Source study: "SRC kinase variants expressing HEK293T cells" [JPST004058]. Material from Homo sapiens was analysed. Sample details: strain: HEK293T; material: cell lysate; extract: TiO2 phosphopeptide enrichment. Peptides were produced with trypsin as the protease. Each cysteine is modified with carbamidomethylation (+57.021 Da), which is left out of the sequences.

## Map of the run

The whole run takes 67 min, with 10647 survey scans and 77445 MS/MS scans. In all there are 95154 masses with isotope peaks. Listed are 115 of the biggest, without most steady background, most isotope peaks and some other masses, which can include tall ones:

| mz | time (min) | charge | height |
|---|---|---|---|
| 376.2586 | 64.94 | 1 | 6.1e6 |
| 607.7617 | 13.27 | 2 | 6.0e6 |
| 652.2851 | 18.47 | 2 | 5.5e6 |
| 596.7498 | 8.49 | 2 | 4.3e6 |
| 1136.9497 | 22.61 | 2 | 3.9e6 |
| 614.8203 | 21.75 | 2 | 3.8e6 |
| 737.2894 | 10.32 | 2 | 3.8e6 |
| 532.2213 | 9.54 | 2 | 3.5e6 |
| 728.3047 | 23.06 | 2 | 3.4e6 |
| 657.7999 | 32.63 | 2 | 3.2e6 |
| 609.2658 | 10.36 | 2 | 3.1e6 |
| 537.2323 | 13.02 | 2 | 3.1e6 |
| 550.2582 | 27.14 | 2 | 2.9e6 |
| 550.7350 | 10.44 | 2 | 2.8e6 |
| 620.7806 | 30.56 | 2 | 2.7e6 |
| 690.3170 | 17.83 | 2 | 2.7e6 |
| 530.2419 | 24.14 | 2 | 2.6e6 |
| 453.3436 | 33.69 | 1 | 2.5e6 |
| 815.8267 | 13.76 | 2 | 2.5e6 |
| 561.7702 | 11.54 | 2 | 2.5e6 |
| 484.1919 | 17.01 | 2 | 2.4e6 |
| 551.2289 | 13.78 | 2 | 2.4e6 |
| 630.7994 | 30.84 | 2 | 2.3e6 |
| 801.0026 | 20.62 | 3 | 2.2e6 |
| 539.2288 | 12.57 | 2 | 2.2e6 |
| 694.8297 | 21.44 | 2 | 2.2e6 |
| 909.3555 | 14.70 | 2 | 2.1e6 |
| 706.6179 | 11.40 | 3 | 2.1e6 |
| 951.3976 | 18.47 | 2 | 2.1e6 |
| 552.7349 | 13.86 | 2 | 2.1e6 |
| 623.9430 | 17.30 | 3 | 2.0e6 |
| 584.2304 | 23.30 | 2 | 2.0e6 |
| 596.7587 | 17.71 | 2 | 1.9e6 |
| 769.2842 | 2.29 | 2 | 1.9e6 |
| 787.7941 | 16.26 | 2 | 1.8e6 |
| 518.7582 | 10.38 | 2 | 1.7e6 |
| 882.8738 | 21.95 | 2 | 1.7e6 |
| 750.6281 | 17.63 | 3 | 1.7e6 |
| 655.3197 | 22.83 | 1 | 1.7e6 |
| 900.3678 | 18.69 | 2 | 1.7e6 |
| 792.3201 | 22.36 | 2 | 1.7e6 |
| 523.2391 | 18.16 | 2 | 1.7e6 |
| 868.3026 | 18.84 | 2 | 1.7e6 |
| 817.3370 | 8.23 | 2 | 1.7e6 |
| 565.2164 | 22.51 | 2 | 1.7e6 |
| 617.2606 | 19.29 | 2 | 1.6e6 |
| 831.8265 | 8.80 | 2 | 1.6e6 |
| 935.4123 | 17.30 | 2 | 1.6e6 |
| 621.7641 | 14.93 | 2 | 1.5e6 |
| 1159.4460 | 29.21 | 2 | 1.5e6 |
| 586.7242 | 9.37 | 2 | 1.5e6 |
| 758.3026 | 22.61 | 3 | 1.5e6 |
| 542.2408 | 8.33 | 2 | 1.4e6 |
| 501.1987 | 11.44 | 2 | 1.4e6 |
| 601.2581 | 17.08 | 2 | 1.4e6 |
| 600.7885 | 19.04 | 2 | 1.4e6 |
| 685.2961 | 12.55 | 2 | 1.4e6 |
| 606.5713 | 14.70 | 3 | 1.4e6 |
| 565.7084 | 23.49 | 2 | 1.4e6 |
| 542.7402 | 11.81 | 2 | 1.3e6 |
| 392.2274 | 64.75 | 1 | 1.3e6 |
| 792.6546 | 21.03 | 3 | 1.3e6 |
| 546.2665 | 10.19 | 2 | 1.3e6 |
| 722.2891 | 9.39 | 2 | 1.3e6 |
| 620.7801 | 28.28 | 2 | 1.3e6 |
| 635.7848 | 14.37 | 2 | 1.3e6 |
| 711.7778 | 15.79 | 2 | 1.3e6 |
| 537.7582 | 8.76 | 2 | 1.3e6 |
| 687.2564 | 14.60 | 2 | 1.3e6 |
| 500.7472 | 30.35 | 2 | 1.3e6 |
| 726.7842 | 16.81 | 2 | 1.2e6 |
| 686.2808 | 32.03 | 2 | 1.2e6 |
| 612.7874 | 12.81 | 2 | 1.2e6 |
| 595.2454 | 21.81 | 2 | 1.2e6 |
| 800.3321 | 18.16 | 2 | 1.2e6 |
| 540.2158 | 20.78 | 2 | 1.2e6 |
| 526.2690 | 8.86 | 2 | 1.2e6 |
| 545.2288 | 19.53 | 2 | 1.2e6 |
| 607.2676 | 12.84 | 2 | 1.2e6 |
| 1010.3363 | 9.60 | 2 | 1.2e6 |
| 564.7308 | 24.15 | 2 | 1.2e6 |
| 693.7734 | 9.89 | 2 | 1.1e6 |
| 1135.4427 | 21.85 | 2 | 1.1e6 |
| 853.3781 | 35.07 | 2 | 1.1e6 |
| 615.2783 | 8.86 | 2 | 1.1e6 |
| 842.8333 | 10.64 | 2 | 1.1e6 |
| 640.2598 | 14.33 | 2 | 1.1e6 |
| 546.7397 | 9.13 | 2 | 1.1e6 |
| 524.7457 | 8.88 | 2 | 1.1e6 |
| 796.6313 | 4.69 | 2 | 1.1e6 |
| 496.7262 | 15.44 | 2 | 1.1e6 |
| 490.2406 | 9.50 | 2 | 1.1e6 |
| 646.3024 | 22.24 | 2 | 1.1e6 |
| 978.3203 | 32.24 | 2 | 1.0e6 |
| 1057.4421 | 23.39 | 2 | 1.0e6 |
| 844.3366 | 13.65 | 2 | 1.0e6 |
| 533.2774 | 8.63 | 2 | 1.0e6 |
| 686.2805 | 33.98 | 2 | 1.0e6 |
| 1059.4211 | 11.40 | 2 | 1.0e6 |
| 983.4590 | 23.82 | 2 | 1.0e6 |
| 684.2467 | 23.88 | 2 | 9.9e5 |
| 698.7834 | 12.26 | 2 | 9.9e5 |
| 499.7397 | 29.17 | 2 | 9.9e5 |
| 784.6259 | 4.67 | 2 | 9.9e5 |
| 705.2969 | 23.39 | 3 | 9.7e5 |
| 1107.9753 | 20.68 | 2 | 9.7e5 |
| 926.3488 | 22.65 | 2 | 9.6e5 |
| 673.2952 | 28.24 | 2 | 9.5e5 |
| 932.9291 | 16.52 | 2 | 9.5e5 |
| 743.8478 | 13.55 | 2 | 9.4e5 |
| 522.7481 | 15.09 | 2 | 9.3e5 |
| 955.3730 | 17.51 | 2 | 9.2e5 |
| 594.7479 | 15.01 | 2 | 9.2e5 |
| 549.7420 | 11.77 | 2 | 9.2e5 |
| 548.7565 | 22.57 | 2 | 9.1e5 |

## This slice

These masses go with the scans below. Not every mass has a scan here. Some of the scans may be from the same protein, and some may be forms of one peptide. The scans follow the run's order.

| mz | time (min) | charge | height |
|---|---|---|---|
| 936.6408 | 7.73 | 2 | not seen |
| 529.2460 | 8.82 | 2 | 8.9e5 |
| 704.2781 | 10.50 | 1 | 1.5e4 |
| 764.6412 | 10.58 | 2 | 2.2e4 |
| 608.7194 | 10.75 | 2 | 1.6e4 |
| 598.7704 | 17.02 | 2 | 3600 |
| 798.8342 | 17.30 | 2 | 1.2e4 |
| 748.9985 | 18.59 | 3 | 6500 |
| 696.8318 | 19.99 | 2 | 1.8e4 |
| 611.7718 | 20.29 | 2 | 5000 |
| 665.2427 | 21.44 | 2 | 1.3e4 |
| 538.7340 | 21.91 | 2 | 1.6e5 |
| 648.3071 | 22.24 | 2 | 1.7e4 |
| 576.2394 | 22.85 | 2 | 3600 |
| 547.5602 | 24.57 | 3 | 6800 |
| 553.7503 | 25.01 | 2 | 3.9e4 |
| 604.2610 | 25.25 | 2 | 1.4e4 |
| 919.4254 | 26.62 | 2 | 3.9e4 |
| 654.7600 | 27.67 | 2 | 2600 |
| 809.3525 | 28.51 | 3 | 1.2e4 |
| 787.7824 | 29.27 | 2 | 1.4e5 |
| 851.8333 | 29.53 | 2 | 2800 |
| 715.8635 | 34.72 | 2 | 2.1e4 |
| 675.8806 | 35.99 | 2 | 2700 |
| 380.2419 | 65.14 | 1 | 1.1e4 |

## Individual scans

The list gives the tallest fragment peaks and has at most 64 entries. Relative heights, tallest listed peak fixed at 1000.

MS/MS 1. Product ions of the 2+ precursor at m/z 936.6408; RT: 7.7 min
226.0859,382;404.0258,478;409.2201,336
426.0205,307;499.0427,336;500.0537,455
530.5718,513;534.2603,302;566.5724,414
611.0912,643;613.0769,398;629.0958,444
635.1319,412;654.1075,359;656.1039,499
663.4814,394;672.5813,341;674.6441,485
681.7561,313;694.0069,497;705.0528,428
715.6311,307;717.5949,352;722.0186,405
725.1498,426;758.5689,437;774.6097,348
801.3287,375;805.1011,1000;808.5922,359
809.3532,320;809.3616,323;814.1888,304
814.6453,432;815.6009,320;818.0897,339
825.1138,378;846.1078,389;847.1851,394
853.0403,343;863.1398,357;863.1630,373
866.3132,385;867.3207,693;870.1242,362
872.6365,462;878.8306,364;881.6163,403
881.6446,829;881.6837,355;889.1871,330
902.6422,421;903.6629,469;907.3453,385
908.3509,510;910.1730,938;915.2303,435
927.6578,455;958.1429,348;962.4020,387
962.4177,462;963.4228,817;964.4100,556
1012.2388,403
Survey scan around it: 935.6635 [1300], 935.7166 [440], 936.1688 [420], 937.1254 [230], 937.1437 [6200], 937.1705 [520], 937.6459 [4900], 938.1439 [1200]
Fragment assignments: none made
Peptide call: no peptide assigned

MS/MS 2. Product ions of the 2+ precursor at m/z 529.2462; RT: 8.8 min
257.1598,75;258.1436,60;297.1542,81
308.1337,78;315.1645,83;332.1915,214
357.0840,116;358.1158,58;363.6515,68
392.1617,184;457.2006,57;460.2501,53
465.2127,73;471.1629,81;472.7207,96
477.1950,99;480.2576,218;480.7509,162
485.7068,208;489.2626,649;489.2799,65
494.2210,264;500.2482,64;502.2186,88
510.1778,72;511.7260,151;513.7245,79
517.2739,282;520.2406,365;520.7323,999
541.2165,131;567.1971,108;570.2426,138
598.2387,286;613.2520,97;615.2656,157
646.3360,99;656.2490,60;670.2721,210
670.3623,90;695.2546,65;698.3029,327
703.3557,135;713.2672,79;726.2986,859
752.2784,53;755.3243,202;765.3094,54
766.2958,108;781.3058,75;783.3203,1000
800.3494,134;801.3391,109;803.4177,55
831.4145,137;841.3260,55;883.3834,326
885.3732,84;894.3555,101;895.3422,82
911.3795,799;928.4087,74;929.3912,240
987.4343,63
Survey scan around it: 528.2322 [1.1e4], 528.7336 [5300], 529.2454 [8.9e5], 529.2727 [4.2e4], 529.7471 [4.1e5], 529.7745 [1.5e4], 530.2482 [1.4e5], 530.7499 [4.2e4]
Fragment assignments: none made
Peptide call: unidentified

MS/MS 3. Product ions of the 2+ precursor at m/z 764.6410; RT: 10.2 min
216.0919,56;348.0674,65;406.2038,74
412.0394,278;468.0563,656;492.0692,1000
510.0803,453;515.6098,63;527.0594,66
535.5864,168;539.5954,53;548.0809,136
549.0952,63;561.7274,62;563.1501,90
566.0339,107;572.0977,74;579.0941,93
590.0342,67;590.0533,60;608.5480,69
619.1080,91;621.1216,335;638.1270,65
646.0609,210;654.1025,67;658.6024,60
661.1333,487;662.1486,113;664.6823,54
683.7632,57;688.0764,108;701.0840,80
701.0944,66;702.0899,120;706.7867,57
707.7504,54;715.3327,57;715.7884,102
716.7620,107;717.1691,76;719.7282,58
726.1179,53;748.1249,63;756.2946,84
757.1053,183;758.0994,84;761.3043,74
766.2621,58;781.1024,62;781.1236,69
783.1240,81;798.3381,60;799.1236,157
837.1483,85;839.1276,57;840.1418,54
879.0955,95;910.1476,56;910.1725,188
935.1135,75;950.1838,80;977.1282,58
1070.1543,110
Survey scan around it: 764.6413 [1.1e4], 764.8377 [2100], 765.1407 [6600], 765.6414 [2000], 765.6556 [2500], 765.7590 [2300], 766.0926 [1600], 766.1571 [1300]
Fragment assignments: none made
Peptide call: unknown

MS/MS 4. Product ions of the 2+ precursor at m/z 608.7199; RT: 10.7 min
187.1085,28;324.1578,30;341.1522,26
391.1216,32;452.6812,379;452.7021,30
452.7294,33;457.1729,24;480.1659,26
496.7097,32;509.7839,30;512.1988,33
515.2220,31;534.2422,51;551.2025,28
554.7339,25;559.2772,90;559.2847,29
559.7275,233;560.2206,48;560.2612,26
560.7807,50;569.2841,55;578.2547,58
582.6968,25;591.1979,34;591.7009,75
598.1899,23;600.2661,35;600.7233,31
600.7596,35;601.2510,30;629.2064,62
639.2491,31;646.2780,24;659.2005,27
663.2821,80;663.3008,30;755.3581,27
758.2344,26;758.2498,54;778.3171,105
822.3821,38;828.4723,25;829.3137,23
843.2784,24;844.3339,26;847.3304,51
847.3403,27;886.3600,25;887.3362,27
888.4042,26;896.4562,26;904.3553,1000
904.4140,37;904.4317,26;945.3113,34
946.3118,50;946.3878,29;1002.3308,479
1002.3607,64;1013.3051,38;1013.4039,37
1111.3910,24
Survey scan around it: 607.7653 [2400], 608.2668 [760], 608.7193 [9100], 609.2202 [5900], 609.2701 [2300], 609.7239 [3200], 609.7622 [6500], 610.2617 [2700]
Fragment assignments:
534.2422	y_4
663.2821	y_5
778.3171	y_6
945.3113	y_7
1002.3308	y_8
551.2025	y_9²⁺
847.3304	y_7-H3PO4
904.3553	y_8-H3PO4
452.6812	y_8-H3PO4²⁺
187.1085	a_2
559.7275	p-H3PO4²⁺
Peptide call: DVGS[+79.9663]DEEEEK
ID confidence: 99%

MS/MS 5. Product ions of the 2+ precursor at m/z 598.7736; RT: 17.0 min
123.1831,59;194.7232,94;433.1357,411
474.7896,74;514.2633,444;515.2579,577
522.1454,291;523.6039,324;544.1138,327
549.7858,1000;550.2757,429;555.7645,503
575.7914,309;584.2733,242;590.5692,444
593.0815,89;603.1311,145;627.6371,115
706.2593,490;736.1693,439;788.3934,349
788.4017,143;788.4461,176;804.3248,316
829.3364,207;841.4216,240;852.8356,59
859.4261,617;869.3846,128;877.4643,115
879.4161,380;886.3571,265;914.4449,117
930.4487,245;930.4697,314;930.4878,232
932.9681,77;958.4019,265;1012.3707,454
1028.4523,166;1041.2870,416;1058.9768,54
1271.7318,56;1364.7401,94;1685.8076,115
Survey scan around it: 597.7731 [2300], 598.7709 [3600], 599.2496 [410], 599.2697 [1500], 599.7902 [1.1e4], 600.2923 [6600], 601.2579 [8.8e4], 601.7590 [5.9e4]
Fragment assignments:
829.3364	y_7
886.3571	y_8
1028.4523	y_10
788.3934	y_8-H3PO4
859.4261	y_9-H3PO4
930.4697	y_10-H3PO4
514.2633	y_11-H3PO4²⁺
549.7858	p-H3PO4²⁺
Peptide call: APAAGES[+79.9663]LSGTR
ID confidence: 45%
Other contenders: APAAGESLS[+79.9663]GTR - 30%; APAAGESLSGT[+79.9663]R - 10%
These differ only in where the modification sits.

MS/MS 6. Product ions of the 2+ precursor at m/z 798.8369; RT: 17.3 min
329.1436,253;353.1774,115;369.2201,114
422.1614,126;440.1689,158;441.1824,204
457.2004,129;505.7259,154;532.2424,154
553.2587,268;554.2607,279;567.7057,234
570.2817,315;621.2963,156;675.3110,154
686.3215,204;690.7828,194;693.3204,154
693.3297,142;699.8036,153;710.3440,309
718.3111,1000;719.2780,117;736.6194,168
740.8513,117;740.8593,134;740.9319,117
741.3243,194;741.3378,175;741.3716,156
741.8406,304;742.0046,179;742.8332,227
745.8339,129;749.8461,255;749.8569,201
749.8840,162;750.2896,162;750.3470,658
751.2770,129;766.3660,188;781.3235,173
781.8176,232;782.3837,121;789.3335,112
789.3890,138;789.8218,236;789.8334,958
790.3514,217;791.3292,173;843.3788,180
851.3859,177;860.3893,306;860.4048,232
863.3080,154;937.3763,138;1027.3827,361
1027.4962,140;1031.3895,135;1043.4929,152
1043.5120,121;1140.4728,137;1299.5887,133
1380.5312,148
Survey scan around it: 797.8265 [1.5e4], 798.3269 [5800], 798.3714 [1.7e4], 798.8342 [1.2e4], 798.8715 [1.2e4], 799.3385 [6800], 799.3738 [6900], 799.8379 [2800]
Fragment assignments:
532.2424	y_6
718.3111	y_8
789.3335	y_9
860.3893	y_10
1027.3827	y_11
1140.4728	y_12
329.1436	b_3
457.2004	b_4
570.2817	b_5
1299.5887	y_14-H3PO4
1380.5312	y_14-NH3
690.7828	y_14-NH3²⁺
440.1689	b_4-NH3
553.2587	b_5-NH3
719.2780	b_6-H2O
710.3440	b_7-H3PO4
749.8461	p-H3PO4²⁺
789.8334	p-H2O²⁺
Peptide call: QAEQLS[+79.9663]AAGEGGDAGR
ID confidence: 99%

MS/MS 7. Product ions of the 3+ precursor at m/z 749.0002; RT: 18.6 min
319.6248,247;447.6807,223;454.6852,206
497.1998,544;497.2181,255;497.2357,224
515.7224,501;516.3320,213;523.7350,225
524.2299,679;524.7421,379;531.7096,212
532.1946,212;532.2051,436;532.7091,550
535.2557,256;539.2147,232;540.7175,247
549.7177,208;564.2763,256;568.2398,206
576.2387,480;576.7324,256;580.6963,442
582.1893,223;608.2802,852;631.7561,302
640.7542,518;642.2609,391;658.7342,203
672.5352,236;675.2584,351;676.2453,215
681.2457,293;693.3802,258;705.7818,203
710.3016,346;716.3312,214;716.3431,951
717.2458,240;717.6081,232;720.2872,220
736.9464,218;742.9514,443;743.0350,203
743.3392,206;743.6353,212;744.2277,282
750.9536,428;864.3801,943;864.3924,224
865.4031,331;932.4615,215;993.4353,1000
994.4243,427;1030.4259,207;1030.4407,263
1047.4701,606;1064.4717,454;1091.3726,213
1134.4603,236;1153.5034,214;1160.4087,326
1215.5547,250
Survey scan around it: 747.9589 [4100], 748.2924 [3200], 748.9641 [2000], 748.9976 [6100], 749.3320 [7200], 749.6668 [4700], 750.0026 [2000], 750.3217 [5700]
Fragment assignments:
1047.4701	y_10
524.2299	y_10²⁺
1215.5547	y_12
608.2802	y_12²⁺
1030.4407	b_10
515.7224	b_10²⁺
932.4615	b_10-H3PO4
716.3431	p-H3PO4³⁺
Peptide call: TPADRGPS[+79.9663]PAPAPAAS[+79.9663]PQPGSR
ID confidence: 30%
Other contenders: T[+79.9663]PADRGPSPAPAPAAS[+79.9663]PQPGSR - 30%
These differ only in where the modification sits.

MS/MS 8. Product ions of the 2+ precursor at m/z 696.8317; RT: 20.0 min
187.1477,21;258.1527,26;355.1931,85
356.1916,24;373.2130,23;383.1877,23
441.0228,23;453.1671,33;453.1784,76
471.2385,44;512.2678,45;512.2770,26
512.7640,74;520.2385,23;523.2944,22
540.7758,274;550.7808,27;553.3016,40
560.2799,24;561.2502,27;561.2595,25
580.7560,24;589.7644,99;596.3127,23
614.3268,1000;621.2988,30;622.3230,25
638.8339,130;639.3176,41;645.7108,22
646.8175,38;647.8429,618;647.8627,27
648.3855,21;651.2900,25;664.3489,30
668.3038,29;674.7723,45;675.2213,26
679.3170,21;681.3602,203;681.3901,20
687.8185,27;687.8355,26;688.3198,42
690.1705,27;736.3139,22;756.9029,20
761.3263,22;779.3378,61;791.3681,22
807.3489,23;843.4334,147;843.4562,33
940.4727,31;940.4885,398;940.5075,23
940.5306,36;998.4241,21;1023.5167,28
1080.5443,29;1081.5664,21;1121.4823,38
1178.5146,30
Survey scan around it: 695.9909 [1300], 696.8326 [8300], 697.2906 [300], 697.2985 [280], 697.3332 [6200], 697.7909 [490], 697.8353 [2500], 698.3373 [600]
Fragment assignments:
373.2130	y_3
614.3268	y_6
843.4334	y_8
940.4885	y_9
561.2502	y_10²⁺
1178.5146	y_11
589.7644	y_11²⁺
453.1784	b_4
779.3378	b_7
1121.4823	b_11
356.1916	y_3-NH3
596.3127	y_6-H2O
512.2678	y_10-H3PO4²⁺
1080.5443	y_11-H3PO4
540.7758	y_11-H3PO4²⁺
580.7560	y_11-H2O²⁺
355.1931	b_4-H3PO4
553.3016	b_6-H3PO4
681.3602	b_7-H3PO4
761.3263	b_7-H2O
1023.5167	b_11-H3PO4
187.1477	a_2
647.8429	p-H3PO4²⁺
687.8185	p-H2O²⁺
688.3198	p-NH3²⁺
Peptide call: TLGT[+79.9663]PTQPGSTPR
ID confidence: 99%

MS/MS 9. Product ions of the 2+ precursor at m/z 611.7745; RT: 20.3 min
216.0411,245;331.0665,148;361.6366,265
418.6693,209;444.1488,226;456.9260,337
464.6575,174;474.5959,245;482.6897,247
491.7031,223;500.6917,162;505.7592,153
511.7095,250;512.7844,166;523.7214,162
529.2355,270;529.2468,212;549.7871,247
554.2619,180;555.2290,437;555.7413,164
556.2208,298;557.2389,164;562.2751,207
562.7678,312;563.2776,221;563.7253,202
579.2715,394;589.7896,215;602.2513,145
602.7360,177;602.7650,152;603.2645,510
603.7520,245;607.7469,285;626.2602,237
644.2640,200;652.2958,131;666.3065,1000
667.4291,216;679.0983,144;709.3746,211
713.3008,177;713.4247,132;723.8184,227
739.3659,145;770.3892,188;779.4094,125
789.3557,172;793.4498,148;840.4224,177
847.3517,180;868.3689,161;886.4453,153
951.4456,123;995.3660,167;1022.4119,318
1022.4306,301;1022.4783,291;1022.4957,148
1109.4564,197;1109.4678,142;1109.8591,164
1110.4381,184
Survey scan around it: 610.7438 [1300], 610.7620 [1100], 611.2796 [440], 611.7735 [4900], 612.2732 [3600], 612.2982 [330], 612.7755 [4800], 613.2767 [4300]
Fragment assignments:
579.2715	y_5
666.3065	y_6
1022.4119	y_8
511.7095	y_8²⁺
1109.4564	y_9
555.2290	y_9²⁺
444.1488	b_3
557.2389	b_4
644.2640	b_5
626.2602	b_5-H2O
713.3008	b_6-H2O
602.7650	p-H2O²⁺
603.2645	p-NH3²⁺
216.0411	imm(Y(ph))
Peptide call: LSY[+79.9663]LSSSETR
ID confidence: 98%

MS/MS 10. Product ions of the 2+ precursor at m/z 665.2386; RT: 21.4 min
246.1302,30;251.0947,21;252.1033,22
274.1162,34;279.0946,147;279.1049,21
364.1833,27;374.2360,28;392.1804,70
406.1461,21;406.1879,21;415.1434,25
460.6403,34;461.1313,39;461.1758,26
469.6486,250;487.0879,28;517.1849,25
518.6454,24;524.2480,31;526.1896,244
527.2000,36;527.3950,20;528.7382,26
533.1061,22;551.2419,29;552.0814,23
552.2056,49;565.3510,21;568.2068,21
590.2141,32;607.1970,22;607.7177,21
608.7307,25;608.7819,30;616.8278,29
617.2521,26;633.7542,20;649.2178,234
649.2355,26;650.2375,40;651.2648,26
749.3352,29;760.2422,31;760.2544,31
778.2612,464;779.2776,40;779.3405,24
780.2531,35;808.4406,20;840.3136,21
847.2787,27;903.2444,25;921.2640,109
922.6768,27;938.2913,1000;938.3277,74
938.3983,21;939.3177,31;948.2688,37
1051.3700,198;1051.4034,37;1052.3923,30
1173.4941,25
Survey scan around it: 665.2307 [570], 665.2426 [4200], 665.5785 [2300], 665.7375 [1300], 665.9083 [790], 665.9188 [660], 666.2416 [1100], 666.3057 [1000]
Fragment assignments:
406.1879	y_3
649.2178	y_4
778.2612	y_5
938.2913	y_6
469.6486	y_6²⁺
1051.3700	y_7
526.1896	y_7²⁺
607.7177	y_8²⁺
279.0946	b_2
392.1804	b_3
552.2056	b_4
760.2544	y_5-H2O
921.2640	y_6-NH3
460.6403	y_6-H2O²⁺
461.1313	y_6-NH3²⁺
517.1849	y_7-H2O²⁺
364.1833	a_3
533.1061	internal-CEY[+79.9663]
Peptide call: DYICEY[+79.9663]CAR
ID confidence: 99%

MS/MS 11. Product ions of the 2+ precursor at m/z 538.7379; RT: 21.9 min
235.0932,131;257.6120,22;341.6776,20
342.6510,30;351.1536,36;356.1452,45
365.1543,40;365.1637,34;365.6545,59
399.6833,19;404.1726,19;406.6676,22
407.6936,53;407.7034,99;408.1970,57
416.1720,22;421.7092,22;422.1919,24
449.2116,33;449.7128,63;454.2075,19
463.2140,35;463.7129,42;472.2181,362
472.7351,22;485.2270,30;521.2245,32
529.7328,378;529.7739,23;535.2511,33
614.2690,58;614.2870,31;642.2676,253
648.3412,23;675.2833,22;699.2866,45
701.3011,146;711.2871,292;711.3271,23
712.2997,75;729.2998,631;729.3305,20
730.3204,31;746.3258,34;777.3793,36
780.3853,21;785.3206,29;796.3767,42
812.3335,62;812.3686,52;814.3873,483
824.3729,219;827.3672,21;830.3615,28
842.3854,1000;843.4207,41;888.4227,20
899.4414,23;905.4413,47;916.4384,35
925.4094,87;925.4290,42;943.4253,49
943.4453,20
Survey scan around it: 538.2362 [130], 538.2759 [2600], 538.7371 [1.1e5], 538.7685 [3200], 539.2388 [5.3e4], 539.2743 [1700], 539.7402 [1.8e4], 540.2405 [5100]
Fragment assignments:
235.0932	y_2
642.2676	b_4
729.2998	b_5
365.1543	b_5²⁺
842.3854	b_6
943.4253	b_7
472.2181	b_7²⁺
711.2871	b_5-H2O
356.1452	b_5-H2O²⁺
824.3729	b_6-H2O
463.2140	b_7-H2O²⁺
485.2270	a_3
614.2690	a_4
701.3011	a_5
814.3873	a_6
529.7328	p-H2O²⁺
Peptide call: IRY[+79.9663]ESLTD
ID confidence: 90%

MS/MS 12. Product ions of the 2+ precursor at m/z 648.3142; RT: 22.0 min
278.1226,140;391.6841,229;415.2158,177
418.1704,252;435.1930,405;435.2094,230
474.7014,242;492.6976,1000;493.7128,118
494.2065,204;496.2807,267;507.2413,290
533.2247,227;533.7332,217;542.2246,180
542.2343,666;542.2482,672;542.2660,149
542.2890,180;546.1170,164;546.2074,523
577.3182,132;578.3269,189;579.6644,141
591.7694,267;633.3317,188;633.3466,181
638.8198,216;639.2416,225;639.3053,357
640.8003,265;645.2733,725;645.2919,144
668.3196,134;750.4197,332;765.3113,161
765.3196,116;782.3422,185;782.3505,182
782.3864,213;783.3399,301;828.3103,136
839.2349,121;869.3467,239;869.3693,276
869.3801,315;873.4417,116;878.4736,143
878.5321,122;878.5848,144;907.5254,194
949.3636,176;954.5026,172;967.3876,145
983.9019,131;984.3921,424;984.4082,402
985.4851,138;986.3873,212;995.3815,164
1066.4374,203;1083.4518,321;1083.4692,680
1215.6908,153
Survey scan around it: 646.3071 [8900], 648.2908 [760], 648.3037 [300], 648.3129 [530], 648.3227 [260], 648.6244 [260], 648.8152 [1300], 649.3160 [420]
Fragment assignments:
546.2074	y_3
645.2733	y_4
782.3422	y_5
869.3693	y_6
435.1930	y_6²⁺
984.3921	y_7
492.6976	y_7²⁺
1083.4692	y_8
542.2343	y_8²⁺
591.7694	y_9²⁺
750.4197	b_7
878.4736	b_8
765.3113	y_5-NH3
1066.4374	y_8-NH3
533.2247	y_8-H2O²⁺
496.2807	b_5-H2O
633.3317	b_6-H2O
639.3053	p-H2O²⁺
Peptide call: LVVDSHVQY[+79.9663]R
ID confidence: 99%

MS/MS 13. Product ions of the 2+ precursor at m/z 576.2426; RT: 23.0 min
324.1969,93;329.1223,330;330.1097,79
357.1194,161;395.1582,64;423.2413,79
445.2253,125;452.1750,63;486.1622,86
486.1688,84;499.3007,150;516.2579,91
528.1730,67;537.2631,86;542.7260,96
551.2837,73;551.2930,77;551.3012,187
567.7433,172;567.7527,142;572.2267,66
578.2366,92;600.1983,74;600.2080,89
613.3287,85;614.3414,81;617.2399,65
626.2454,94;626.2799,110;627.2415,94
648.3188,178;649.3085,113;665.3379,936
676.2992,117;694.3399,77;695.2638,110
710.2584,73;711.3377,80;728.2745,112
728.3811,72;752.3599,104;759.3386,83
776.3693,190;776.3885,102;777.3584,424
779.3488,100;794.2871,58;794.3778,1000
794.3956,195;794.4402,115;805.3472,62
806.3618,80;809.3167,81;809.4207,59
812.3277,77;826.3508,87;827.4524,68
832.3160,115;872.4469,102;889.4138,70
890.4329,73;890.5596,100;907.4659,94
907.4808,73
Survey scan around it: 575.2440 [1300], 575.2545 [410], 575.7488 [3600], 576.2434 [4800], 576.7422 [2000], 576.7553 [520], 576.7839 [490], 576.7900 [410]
Fragment assignments:
826.3508	y_7
626.2454	b_6
499.3007	y_5-H3PO4
728.3811	y_7-H3PO4
809.3167	y_7-NH3
827.4524	y_8-H3PO4
695.2638	b_7-H3PO4
Peptide call: [-17.0265]-QDVDNAS[+79.9663]LAR
ID confidence: 90%

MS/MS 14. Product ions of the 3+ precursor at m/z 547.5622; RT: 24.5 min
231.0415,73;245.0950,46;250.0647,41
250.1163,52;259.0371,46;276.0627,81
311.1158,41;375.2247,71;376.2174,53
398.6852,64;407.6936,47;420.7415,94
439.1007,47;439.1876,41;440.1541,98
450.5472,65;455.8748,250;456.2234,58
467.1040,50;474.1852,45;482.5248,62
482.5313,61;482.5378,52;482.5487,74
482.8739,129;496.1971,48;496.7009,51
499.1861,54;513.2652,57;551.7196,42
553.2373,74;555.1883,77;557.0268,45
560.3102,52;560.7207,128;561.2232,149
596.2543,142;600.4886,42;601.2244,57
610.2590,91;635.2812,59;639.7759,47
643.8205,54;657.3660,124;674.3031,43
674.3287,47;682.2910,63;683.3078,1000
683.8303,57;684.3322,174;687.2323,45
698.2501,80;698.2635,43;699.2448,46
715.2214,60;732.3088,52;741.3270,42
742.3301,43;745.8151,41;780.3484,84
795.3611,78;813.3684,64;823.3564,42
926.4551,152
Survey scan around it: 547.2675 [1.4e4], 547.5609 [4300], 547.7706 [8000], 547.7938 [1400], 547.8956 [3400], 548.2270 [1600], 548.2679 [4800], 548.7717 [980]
Fragment assignments:
375.2247	y_3
684.3322	y_6
813.3684	y_7
926.4551	y_8
513.2652	y_9²⁺
683.3078	y_11²⁺
455.8748	y_11³⁺
276.0627	b_2
715.2214	b_5
698.2501	b_11²⁺
795.3611	y_7-H2O
674.3031	y_11-H2O²⁺
732.3088	y_12-NH3²⁺
555.1883	internal-DPY[+79.9663]V
Peptide call: CDPY[+79.9663]VLEHGDEVK
ID confidence: 99%

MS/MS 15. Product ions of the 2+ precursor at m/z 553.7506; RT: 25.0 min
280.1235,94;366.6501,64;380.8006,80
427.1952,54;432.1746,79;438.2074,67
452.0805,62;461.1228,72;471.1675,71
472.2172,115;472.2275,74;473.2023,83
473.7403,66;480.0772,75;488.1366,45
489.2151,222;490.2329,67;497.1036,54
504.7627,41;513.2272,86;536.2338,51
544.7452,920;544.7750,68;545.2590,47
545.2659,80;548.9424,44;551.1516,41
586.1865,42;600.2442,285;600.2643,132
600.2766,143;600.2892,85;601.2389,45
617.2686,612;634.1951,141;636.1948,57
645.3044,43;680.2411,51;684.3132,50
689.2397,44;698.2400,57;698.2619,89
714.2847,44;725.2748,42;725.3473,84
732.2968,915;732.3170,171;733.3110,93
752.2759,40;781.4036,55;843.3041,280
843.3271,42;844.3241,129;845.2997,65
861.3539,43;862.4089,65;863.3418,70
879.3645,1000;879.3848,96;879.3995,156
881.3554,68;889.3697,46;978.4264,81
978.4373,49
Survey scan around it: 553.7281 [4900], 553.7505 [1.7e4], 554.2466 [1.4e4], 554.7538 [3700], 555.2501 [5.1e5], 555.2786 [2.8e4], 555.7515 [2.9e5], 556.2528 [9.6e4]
Fragment assignments:
489.2151	y_3
617.2686	y_4
732.2968	y_5
366.6501	y_5²⁺
879.3645	y_6
978.4373	y_7
490.2329	b_4
600.2442	y_4-NH3
714.2847	y_5-H2O
861.3539	y_6-H2O
472.2172	b_4-H2O
473.2023	b_4-NH3
600.2766	b_5-H2O
843.3041	b_6-H2O
504.7627	p-H3PO4²⁺
544.7452	p-H2O²⁺
471.1675	internal-QY[+79.9663]V
634.1951	internal-FDQY[+79.9663]
Peptide call: QVFDQY[+79.9663]VK
ID confidence: 99%

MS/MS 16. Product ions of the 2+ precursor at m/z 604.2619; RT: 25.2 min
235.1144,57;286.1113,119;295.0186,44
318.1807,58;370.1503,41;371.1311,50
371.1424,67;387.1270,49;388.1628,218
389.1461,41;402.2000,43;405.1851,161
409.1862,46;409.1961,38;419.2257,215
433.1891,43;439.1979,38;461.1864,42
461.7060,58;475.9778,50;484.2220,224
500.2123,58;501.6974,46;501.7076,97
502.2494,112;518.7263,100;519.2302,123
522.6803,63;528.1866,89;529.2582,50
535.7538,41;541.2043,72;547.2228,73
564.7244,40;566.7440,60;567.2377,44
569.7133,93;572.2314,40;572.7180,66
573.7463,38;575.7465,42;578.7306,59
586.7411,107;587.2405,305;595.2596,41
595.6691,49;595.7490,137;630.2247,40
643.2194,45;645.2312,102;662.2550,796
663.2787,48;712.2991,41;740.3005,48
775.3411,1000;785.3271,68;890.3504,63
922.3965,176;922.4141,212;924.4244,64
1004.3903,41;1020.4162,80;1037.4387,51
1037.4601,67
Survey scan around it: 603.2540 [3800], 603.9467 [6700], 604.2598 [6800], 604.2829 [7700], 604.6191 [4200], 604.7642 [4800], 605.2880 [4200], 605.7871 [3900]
Fragment assignments:
318.1807	y_3
419.2257	y_4
662.2550	y_5
775.3411	y_6
922.4141	y_7
461.7060	y_7²⁺
518.7263	y_8²⁺
575.7465	y_9²⁺
286.1113	b_3
433.1891	b_4
890.3504	b_7
1004.3903	b_8
402.2000	y_4-NH3
645.2312	y_5-NH3
566.7440	y_9-H2O²⁺
567.2377	y_9-NH3²⁺
595.2596	p-H2O²⁺
595.7490	p-NH3²⁺
519.2302	y_8²⁺ isotope
Peptide call: GNNFLY[+79.9663]TNGK
ID confidence: 99%

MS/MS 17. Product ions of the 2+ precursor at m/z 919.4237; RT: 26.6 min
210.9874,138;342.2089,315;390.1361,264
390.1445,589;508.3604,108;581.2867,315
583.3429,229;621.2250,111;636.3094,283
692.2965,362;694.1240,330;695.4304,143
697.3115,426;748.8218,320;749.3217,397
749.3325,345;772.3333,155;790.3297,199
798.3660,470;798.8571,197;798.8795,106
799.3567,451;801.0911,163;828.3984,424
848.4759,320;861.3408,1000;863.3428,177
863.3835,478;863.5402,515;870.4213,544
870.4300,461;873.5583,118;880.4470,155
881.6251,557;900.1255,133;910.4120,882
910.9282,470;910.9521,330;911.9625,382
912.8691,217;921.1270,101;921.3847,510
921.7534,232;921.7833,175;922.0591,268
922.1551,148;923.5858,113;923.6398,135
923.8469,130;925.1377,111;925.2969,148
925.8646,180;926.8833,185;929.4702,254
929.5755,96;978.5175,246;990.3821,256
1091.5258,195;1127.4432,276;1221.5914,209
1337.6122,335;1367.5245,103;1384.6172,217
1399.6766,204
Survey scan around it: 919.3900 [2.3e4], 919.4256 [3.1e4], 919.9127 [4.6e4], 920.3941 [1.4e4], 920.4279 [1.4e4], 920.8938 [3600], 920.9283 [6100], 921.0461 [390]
Fragment assignments:
390.1445	y_2
861.3408	y_6
990.3821	y_7
1127.4432	y_8
748.8218	y_11²⁺
798.3660	y_12²⁺
342.2089	b_3
583.3429	b_5
848.4759	b_7
870.4300	p-H3PO4²⁺
910.4120	p-H2O²⁺
749.3217	y_11²⁺ isotope
Peptide call: IEVLQQHENEDIY[+79.9663]K
ID confidence: 99%

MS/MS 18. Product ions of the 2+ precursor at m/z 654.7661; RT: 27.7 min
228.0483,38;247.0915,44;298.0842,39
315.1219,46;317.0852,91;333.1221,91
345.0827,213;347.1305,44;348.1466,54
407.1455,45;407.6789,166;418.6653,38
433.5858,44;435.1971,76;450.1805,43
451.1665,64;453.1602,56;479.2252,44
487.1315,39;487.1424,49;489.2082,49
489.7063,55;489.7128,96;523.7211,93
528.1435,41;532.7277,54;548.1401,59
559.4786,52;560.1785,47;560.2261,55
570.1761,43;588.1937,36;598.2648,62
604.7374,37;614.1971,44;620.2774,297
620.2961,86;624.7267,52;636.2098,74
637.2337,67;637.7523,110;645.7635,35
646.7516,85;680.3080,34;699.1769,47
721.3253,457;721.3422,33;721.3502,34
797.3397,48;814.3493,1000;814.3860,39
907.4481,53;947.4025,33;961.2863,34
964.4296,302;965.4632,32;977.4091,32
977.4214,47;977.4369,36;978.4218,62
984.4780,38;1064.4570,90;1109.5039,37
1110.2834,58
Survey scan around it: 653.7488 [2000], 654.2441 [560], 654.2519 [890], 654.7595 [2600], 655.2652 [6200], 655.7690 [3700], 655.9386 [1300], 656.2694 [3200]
Fragment assignments: none made
Peptide call: no confident match

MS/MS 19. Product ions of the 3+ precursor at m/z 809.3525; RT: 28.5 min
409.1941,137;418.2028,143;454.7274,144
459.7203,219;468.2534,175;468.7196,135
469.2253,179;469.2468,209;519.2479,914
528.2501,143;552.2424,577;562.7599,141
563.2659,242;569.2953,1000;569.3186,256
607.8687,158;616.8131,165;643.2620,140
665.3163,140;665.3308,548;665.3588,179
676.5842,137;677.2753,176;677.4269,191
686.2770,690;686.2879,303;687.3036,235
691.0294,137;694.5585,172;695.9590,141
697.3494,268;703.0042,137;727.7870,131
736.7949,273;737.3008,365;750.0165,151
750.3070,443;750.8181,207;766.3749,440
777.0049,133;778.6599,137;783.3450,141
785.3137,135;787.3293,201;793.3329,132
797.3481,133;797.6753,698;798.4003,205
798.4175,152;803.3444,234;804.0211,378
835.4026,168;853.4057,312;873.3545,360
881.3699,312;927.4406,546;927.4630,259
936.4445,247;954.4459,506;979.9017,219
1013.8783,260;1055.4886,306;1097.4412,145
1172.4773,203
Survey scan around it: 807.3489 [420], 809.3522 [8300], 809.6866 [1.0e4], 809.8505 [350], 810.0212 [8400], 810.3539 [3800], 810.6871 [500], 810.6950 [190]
Fragment assignments:
468.2534	y_4
569.2953	y_5
697.3494	y_6
798.4003	y_7
927.4406	y_8
686.2770	y_11²⁺
736.7949	y_12²⁺
787.3293	y_13²⁺
881.3699	y_15²⁺
552.2424	b_5
665.3308	b_6
766.3749	b_7
853.4057	b_8
954.4459	b_9
1055.4886	b_10
528.2501	b_10²⁺
750.3070	b_13²⁺
979.9017	b_17²⁺
677.2753	y_11-H2O²⁺
727.7870	y_12-H2O²⁺
835.4026	b_8-H2O
418.2028	b_8-H2O²⁺
936.4445	b_9-H2O
468.7196	b_9-H2O²⁺
519.2479	b_10-H2O²⁺
562.7599	b_11-H2O²⁺
803.3444	p-H2O³⁺
737.3008	y_12²⁺ isotope
Peptide call: HGDEIITSTTSNY[+79.9663]ETQTFSSK
ID confidence: 80%
Other contenders: HGDEIITSTTS[+79.9663]NYETQTFSSK - 15%
These differ only in where the modification sits.

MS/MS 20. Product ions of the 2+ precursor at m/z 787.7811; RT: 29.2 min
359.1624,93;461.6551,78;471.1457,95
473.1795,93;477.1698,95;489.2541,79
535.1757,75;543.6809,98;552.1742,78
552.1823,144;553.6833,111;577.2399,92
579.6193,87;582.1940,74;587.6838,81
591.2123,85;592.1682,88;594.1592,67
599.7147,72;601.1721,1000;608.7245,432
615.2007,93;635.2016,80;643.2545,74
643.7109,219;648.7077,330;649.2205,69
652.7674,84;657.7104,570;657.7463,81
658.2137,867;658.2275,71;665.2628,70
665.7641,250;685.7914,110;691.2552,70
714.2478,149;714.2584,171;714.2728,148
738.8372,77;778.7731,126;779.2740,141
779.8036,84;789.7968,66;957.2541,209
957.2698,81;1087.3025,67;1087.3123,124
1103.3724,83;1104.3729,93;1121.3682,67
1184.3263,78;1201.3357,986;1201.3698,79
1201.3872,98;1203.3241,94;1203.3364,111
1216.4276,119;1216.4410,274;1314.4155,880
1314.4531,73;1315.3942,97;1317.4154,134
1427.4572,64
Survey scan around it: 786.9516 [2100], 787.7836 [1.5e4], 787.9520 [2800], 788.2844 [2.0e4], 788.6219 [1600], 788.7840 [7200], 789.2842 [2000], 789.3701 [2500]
Fragment assignments:
489.2541	y_4
957.2698	b_8
1201.3357	b_10
601.1721	b_10²⁺
1314.4155	b_11
657.7104	b_11²⁺
714.2584	b_12²⁺
1103.3724	b_10-H3PO4
552.1823	b_10-H3PO4²⁺
592.1682	b_10-H2O²⁺
1216.4410	b_11-H3PO4
608.7245	b_11-H3PO4²⁺
648.7077	b_11-H2O²⁺
665.2628	b_12-H3PO4²⁺
778.7731	p-H2O²⁺
779.2740	p-NH3²⁺
473.1795	internal-GYHD
658.2137	b_11²⁺ isotope
1104.3729	b_10-H3PO4 isotope
Peptide call: S[+79.9663]GYHDDSDEDLLE
ID confidence: 55%
Other contenders: SGYHDDS[+79.9663]DEDLLE - 35%
These differ only in where the modification sits.

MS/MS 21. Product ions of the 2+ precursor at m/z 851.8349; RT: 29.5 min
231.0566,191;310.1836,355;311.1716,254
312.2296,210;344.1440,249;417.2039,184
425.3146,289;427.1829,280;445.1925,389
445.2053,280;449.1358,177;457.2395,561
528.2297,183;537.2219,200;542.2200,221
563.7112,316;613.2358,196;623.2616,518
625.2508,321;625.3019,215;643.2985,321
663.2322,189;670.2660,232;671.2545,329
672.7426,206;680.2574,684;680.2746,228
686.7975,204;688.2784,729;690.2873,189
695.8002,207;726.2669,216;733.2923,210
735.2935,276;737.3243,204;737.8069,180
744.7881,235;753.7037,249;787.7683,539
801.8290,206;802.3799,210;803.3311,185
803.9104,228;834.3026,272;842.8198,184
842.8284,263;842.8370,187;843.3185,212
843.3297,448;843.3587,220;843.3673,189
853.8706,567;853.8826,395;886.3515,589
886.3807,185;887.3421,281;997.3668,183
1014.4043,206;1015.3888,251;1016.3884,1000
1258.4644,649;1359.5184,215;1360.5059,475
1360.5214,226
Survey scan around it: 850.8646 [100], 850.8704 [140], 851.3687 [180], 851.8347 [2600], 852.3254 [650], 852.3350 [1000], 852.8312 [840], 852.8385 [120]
Fragment assignments:
457.2395	y_3
643.2985	y_5
886.3515	y_6
1015.3888	y_7
1258.4644	y_9
1359.5184	y_10
680.2574	y_10²⁺
231.0566	b_2
344.1440	b_3
445.1925	b_4
688.2784	b_6
625.3019	y_5-H2O
997.3668	y_7-H2O
563.7112	y_8-H2O²⁺
427.1829	b_4-H2O
542.2200	b_5-NH3
670.2660	b_6-H2O
671.2545	b_6-NH3
842.8284	p-H2O²⁺
843.3185	p-NH3²⁺
843.3297	p-H2O²⁺ isotope
1360.5214	y_10 isotope
Peptide call: DDITNEEY[+79.9663]GEFYK
ID confidence: 99%

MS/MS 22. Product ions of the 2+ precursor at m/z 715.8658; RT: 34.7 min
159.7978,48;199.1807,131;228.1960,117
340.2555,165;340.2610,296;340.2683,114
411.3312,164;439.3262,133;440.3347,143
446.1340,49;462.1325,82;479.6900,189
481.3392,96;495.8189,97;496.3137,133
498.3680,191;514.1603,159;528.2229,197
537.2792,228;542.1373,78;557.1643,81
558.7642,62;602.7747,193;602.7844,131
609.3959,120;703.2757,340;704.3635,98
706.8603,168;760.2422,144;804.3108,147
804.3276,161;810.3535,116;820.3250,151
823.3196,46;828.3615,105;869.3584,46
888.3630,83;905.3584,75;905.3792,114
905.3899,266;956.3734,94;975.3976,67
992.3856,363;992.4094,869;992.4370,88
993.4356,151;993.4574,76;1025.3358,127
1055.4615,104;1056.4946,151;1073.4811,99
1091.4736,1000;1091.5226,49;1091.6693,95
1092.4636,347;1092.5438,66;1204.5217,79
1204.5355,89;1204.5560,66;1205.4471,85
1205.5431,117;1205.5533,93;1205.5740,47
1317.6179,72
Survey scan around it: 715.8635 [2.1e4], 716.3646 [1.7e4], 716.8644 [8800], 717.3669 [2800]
Fragment assignments:
703.2757	y_5
804.3108	y_6
905.3584	y_7
992.3856	y_8
1091.4736	y_9
1204.5560	y_10
602.7747	y_10²⁺
1317.6179	y_11
340.2610	b_3
439.3262	b_4
609.3959	b_6-H2O
199.1807	a_2
411.3312	a_4
706.8603	p-H2O²⁺
557.1643	internal-PY[+79.9663]SE
1205.5533	y_10 isotope
Peptide call: LLIVSTTPY[+79.9663]SEK
ID confidence: 99%

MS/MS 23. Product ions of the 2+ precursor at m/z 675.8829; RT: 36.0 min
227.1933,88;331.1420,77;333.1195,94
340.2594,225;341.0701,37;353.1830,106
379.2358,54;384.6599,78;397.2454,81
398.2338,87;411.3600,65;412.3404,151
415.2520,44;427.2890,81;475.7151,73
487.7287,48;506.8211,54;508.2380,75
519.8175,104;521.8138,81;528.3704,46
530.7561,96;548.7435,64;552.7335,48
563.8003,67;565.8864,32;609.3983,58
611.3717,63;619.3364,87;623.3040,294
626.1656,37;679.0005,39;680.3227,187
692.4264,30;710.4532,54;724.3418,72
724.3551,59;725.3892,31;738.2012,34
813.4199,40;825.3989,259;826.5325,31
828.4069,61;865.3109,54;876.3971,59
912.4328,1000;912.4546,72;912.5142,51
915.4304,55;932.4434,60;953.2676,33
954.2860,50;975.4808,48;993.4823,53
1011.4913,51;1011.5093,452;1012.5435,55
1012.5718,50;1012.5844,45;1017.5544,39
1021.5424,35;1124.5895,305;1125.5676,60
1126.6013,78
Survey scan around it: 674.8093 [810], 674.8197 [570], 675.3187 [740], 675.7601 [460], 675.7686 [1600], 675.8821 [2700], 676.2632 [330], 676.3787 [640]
Compared with scan 22, this peptide measures about 79.97 Da lighter. Shared peaks include scan 22's b_3. Shifted by that mass: that scan's y_5 to 623.3040, y_6 to 724.3551, y_7 to 825.3989, y_8 to 912.4328, y_9 to 1011.4913.
Fragment assignments:
623.3040	y_5
724.3551	y_6
825.3989	y_7
912.4328	y_8
1011.4913	y_9
1124.5895	y_10
619.3364	y_11²⁺
340.2594	b_3
508.2380	y_4-H2O
993.4823	y_9-H2O
609.3983	b_6-H2O
710.4532	b_7-H2O
Peptide call: LLIVSTTPYSEK
ID confidence: 99%

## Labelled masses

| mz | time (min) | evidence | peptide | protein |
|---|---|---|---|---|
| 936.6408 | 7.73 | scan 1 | unlabelled | - |
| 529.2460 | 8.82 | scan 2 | unlabelled | - |
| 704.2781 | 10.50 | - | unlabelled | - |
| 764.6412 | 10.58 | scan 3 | unlabelled | - |
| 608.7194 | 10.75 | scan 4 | DVGS[+79.9663]DEEEEK | HSP90AA1 (or a close relative) |
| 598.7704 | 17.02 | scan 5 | APAAGES[+79.9663]LSGTR (site uncertain) | TBC1D10A |
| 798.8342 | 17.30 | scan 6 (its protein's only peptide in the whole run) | QAEQLS[+79.9663]AAGEGGDAGR | PNO1 (rests on one peptide) |
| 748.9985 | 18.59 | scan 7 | TPADRGPS[+79.9663]PAPAPAAS[+79.9663]PQPGSR (only a guess) | ZFPM1, if the peptide is right |
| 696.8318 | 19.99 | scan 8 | TLGT[+79.9663]PTQPGSTPR | NUP35 |
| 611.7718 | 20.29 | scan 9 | LSY[+79.9663]LSSSETR | KIF7 |
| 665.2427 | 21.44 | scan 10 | DYICEY[+79.9663]CAR | ZFP91 |
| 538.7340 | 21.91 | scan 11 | IRY[+79.9663]ESLTD | HSP90AA1 (or a close relative) |
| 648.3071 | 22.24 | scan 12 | LVVDSHVQY[+79.9663]R | PRPF8 |
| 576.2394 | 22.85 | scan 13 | [-17.0265]-QDVDNAS[+79.9663]LAR | VIM |
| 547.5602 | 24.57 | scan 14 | CDPY[+79.9663]VLEHGDEVK | AGGF1 |
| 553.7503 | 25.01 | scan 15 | QVFDQY[+79.9663]VK | TCERG1 |
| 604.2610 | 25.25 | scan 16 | GNNFLY[+79.9663]TNGK | WDR1 |
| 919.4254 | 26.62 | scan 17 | IEVLQQHENEDIY[+79.9663]K | KPNA3 |
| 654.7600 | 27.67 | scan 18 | unlabelled | - |
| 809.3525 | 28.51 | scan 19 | HGDEIITSTTSNY[+79.9663]ETQTFSSK (site uncertain) | PRPF8 |
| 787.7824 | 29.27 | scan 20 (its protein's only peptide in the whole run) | S[+79.9663]GYHDDSDEDLLE (site uncertain) | SORT1 (rests on one peptide) |
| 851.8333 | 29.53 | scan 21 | DDITNEEY[+79.9663]GEFYK | HSP90AA1 |
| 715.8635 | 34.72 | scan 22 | LLIVSTTPY[+79.9663]SEK | RUVBL2 |
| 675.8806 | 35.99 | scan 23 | LLIVSTTPYSEK | RUVBL2 |
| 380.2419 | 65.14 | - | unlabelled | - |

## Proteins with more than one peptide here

- Scans 4, 11 and 21: 3 peptides of Heat shock protein HSP 90-alpha (HSP90AA1, P07900). These scans cover residues 59-66, 260-269 and 302-314 of its 732 residues. 2 of the peptides could also come from a close relative.
- Scans 12 and 19: 2 peptides of Pre-mRNA-processing-splicing factor 8 (PRPF8, Q6P2Q9). These scans cover residues 556-565 and 2050-2070 of its 2335 residues.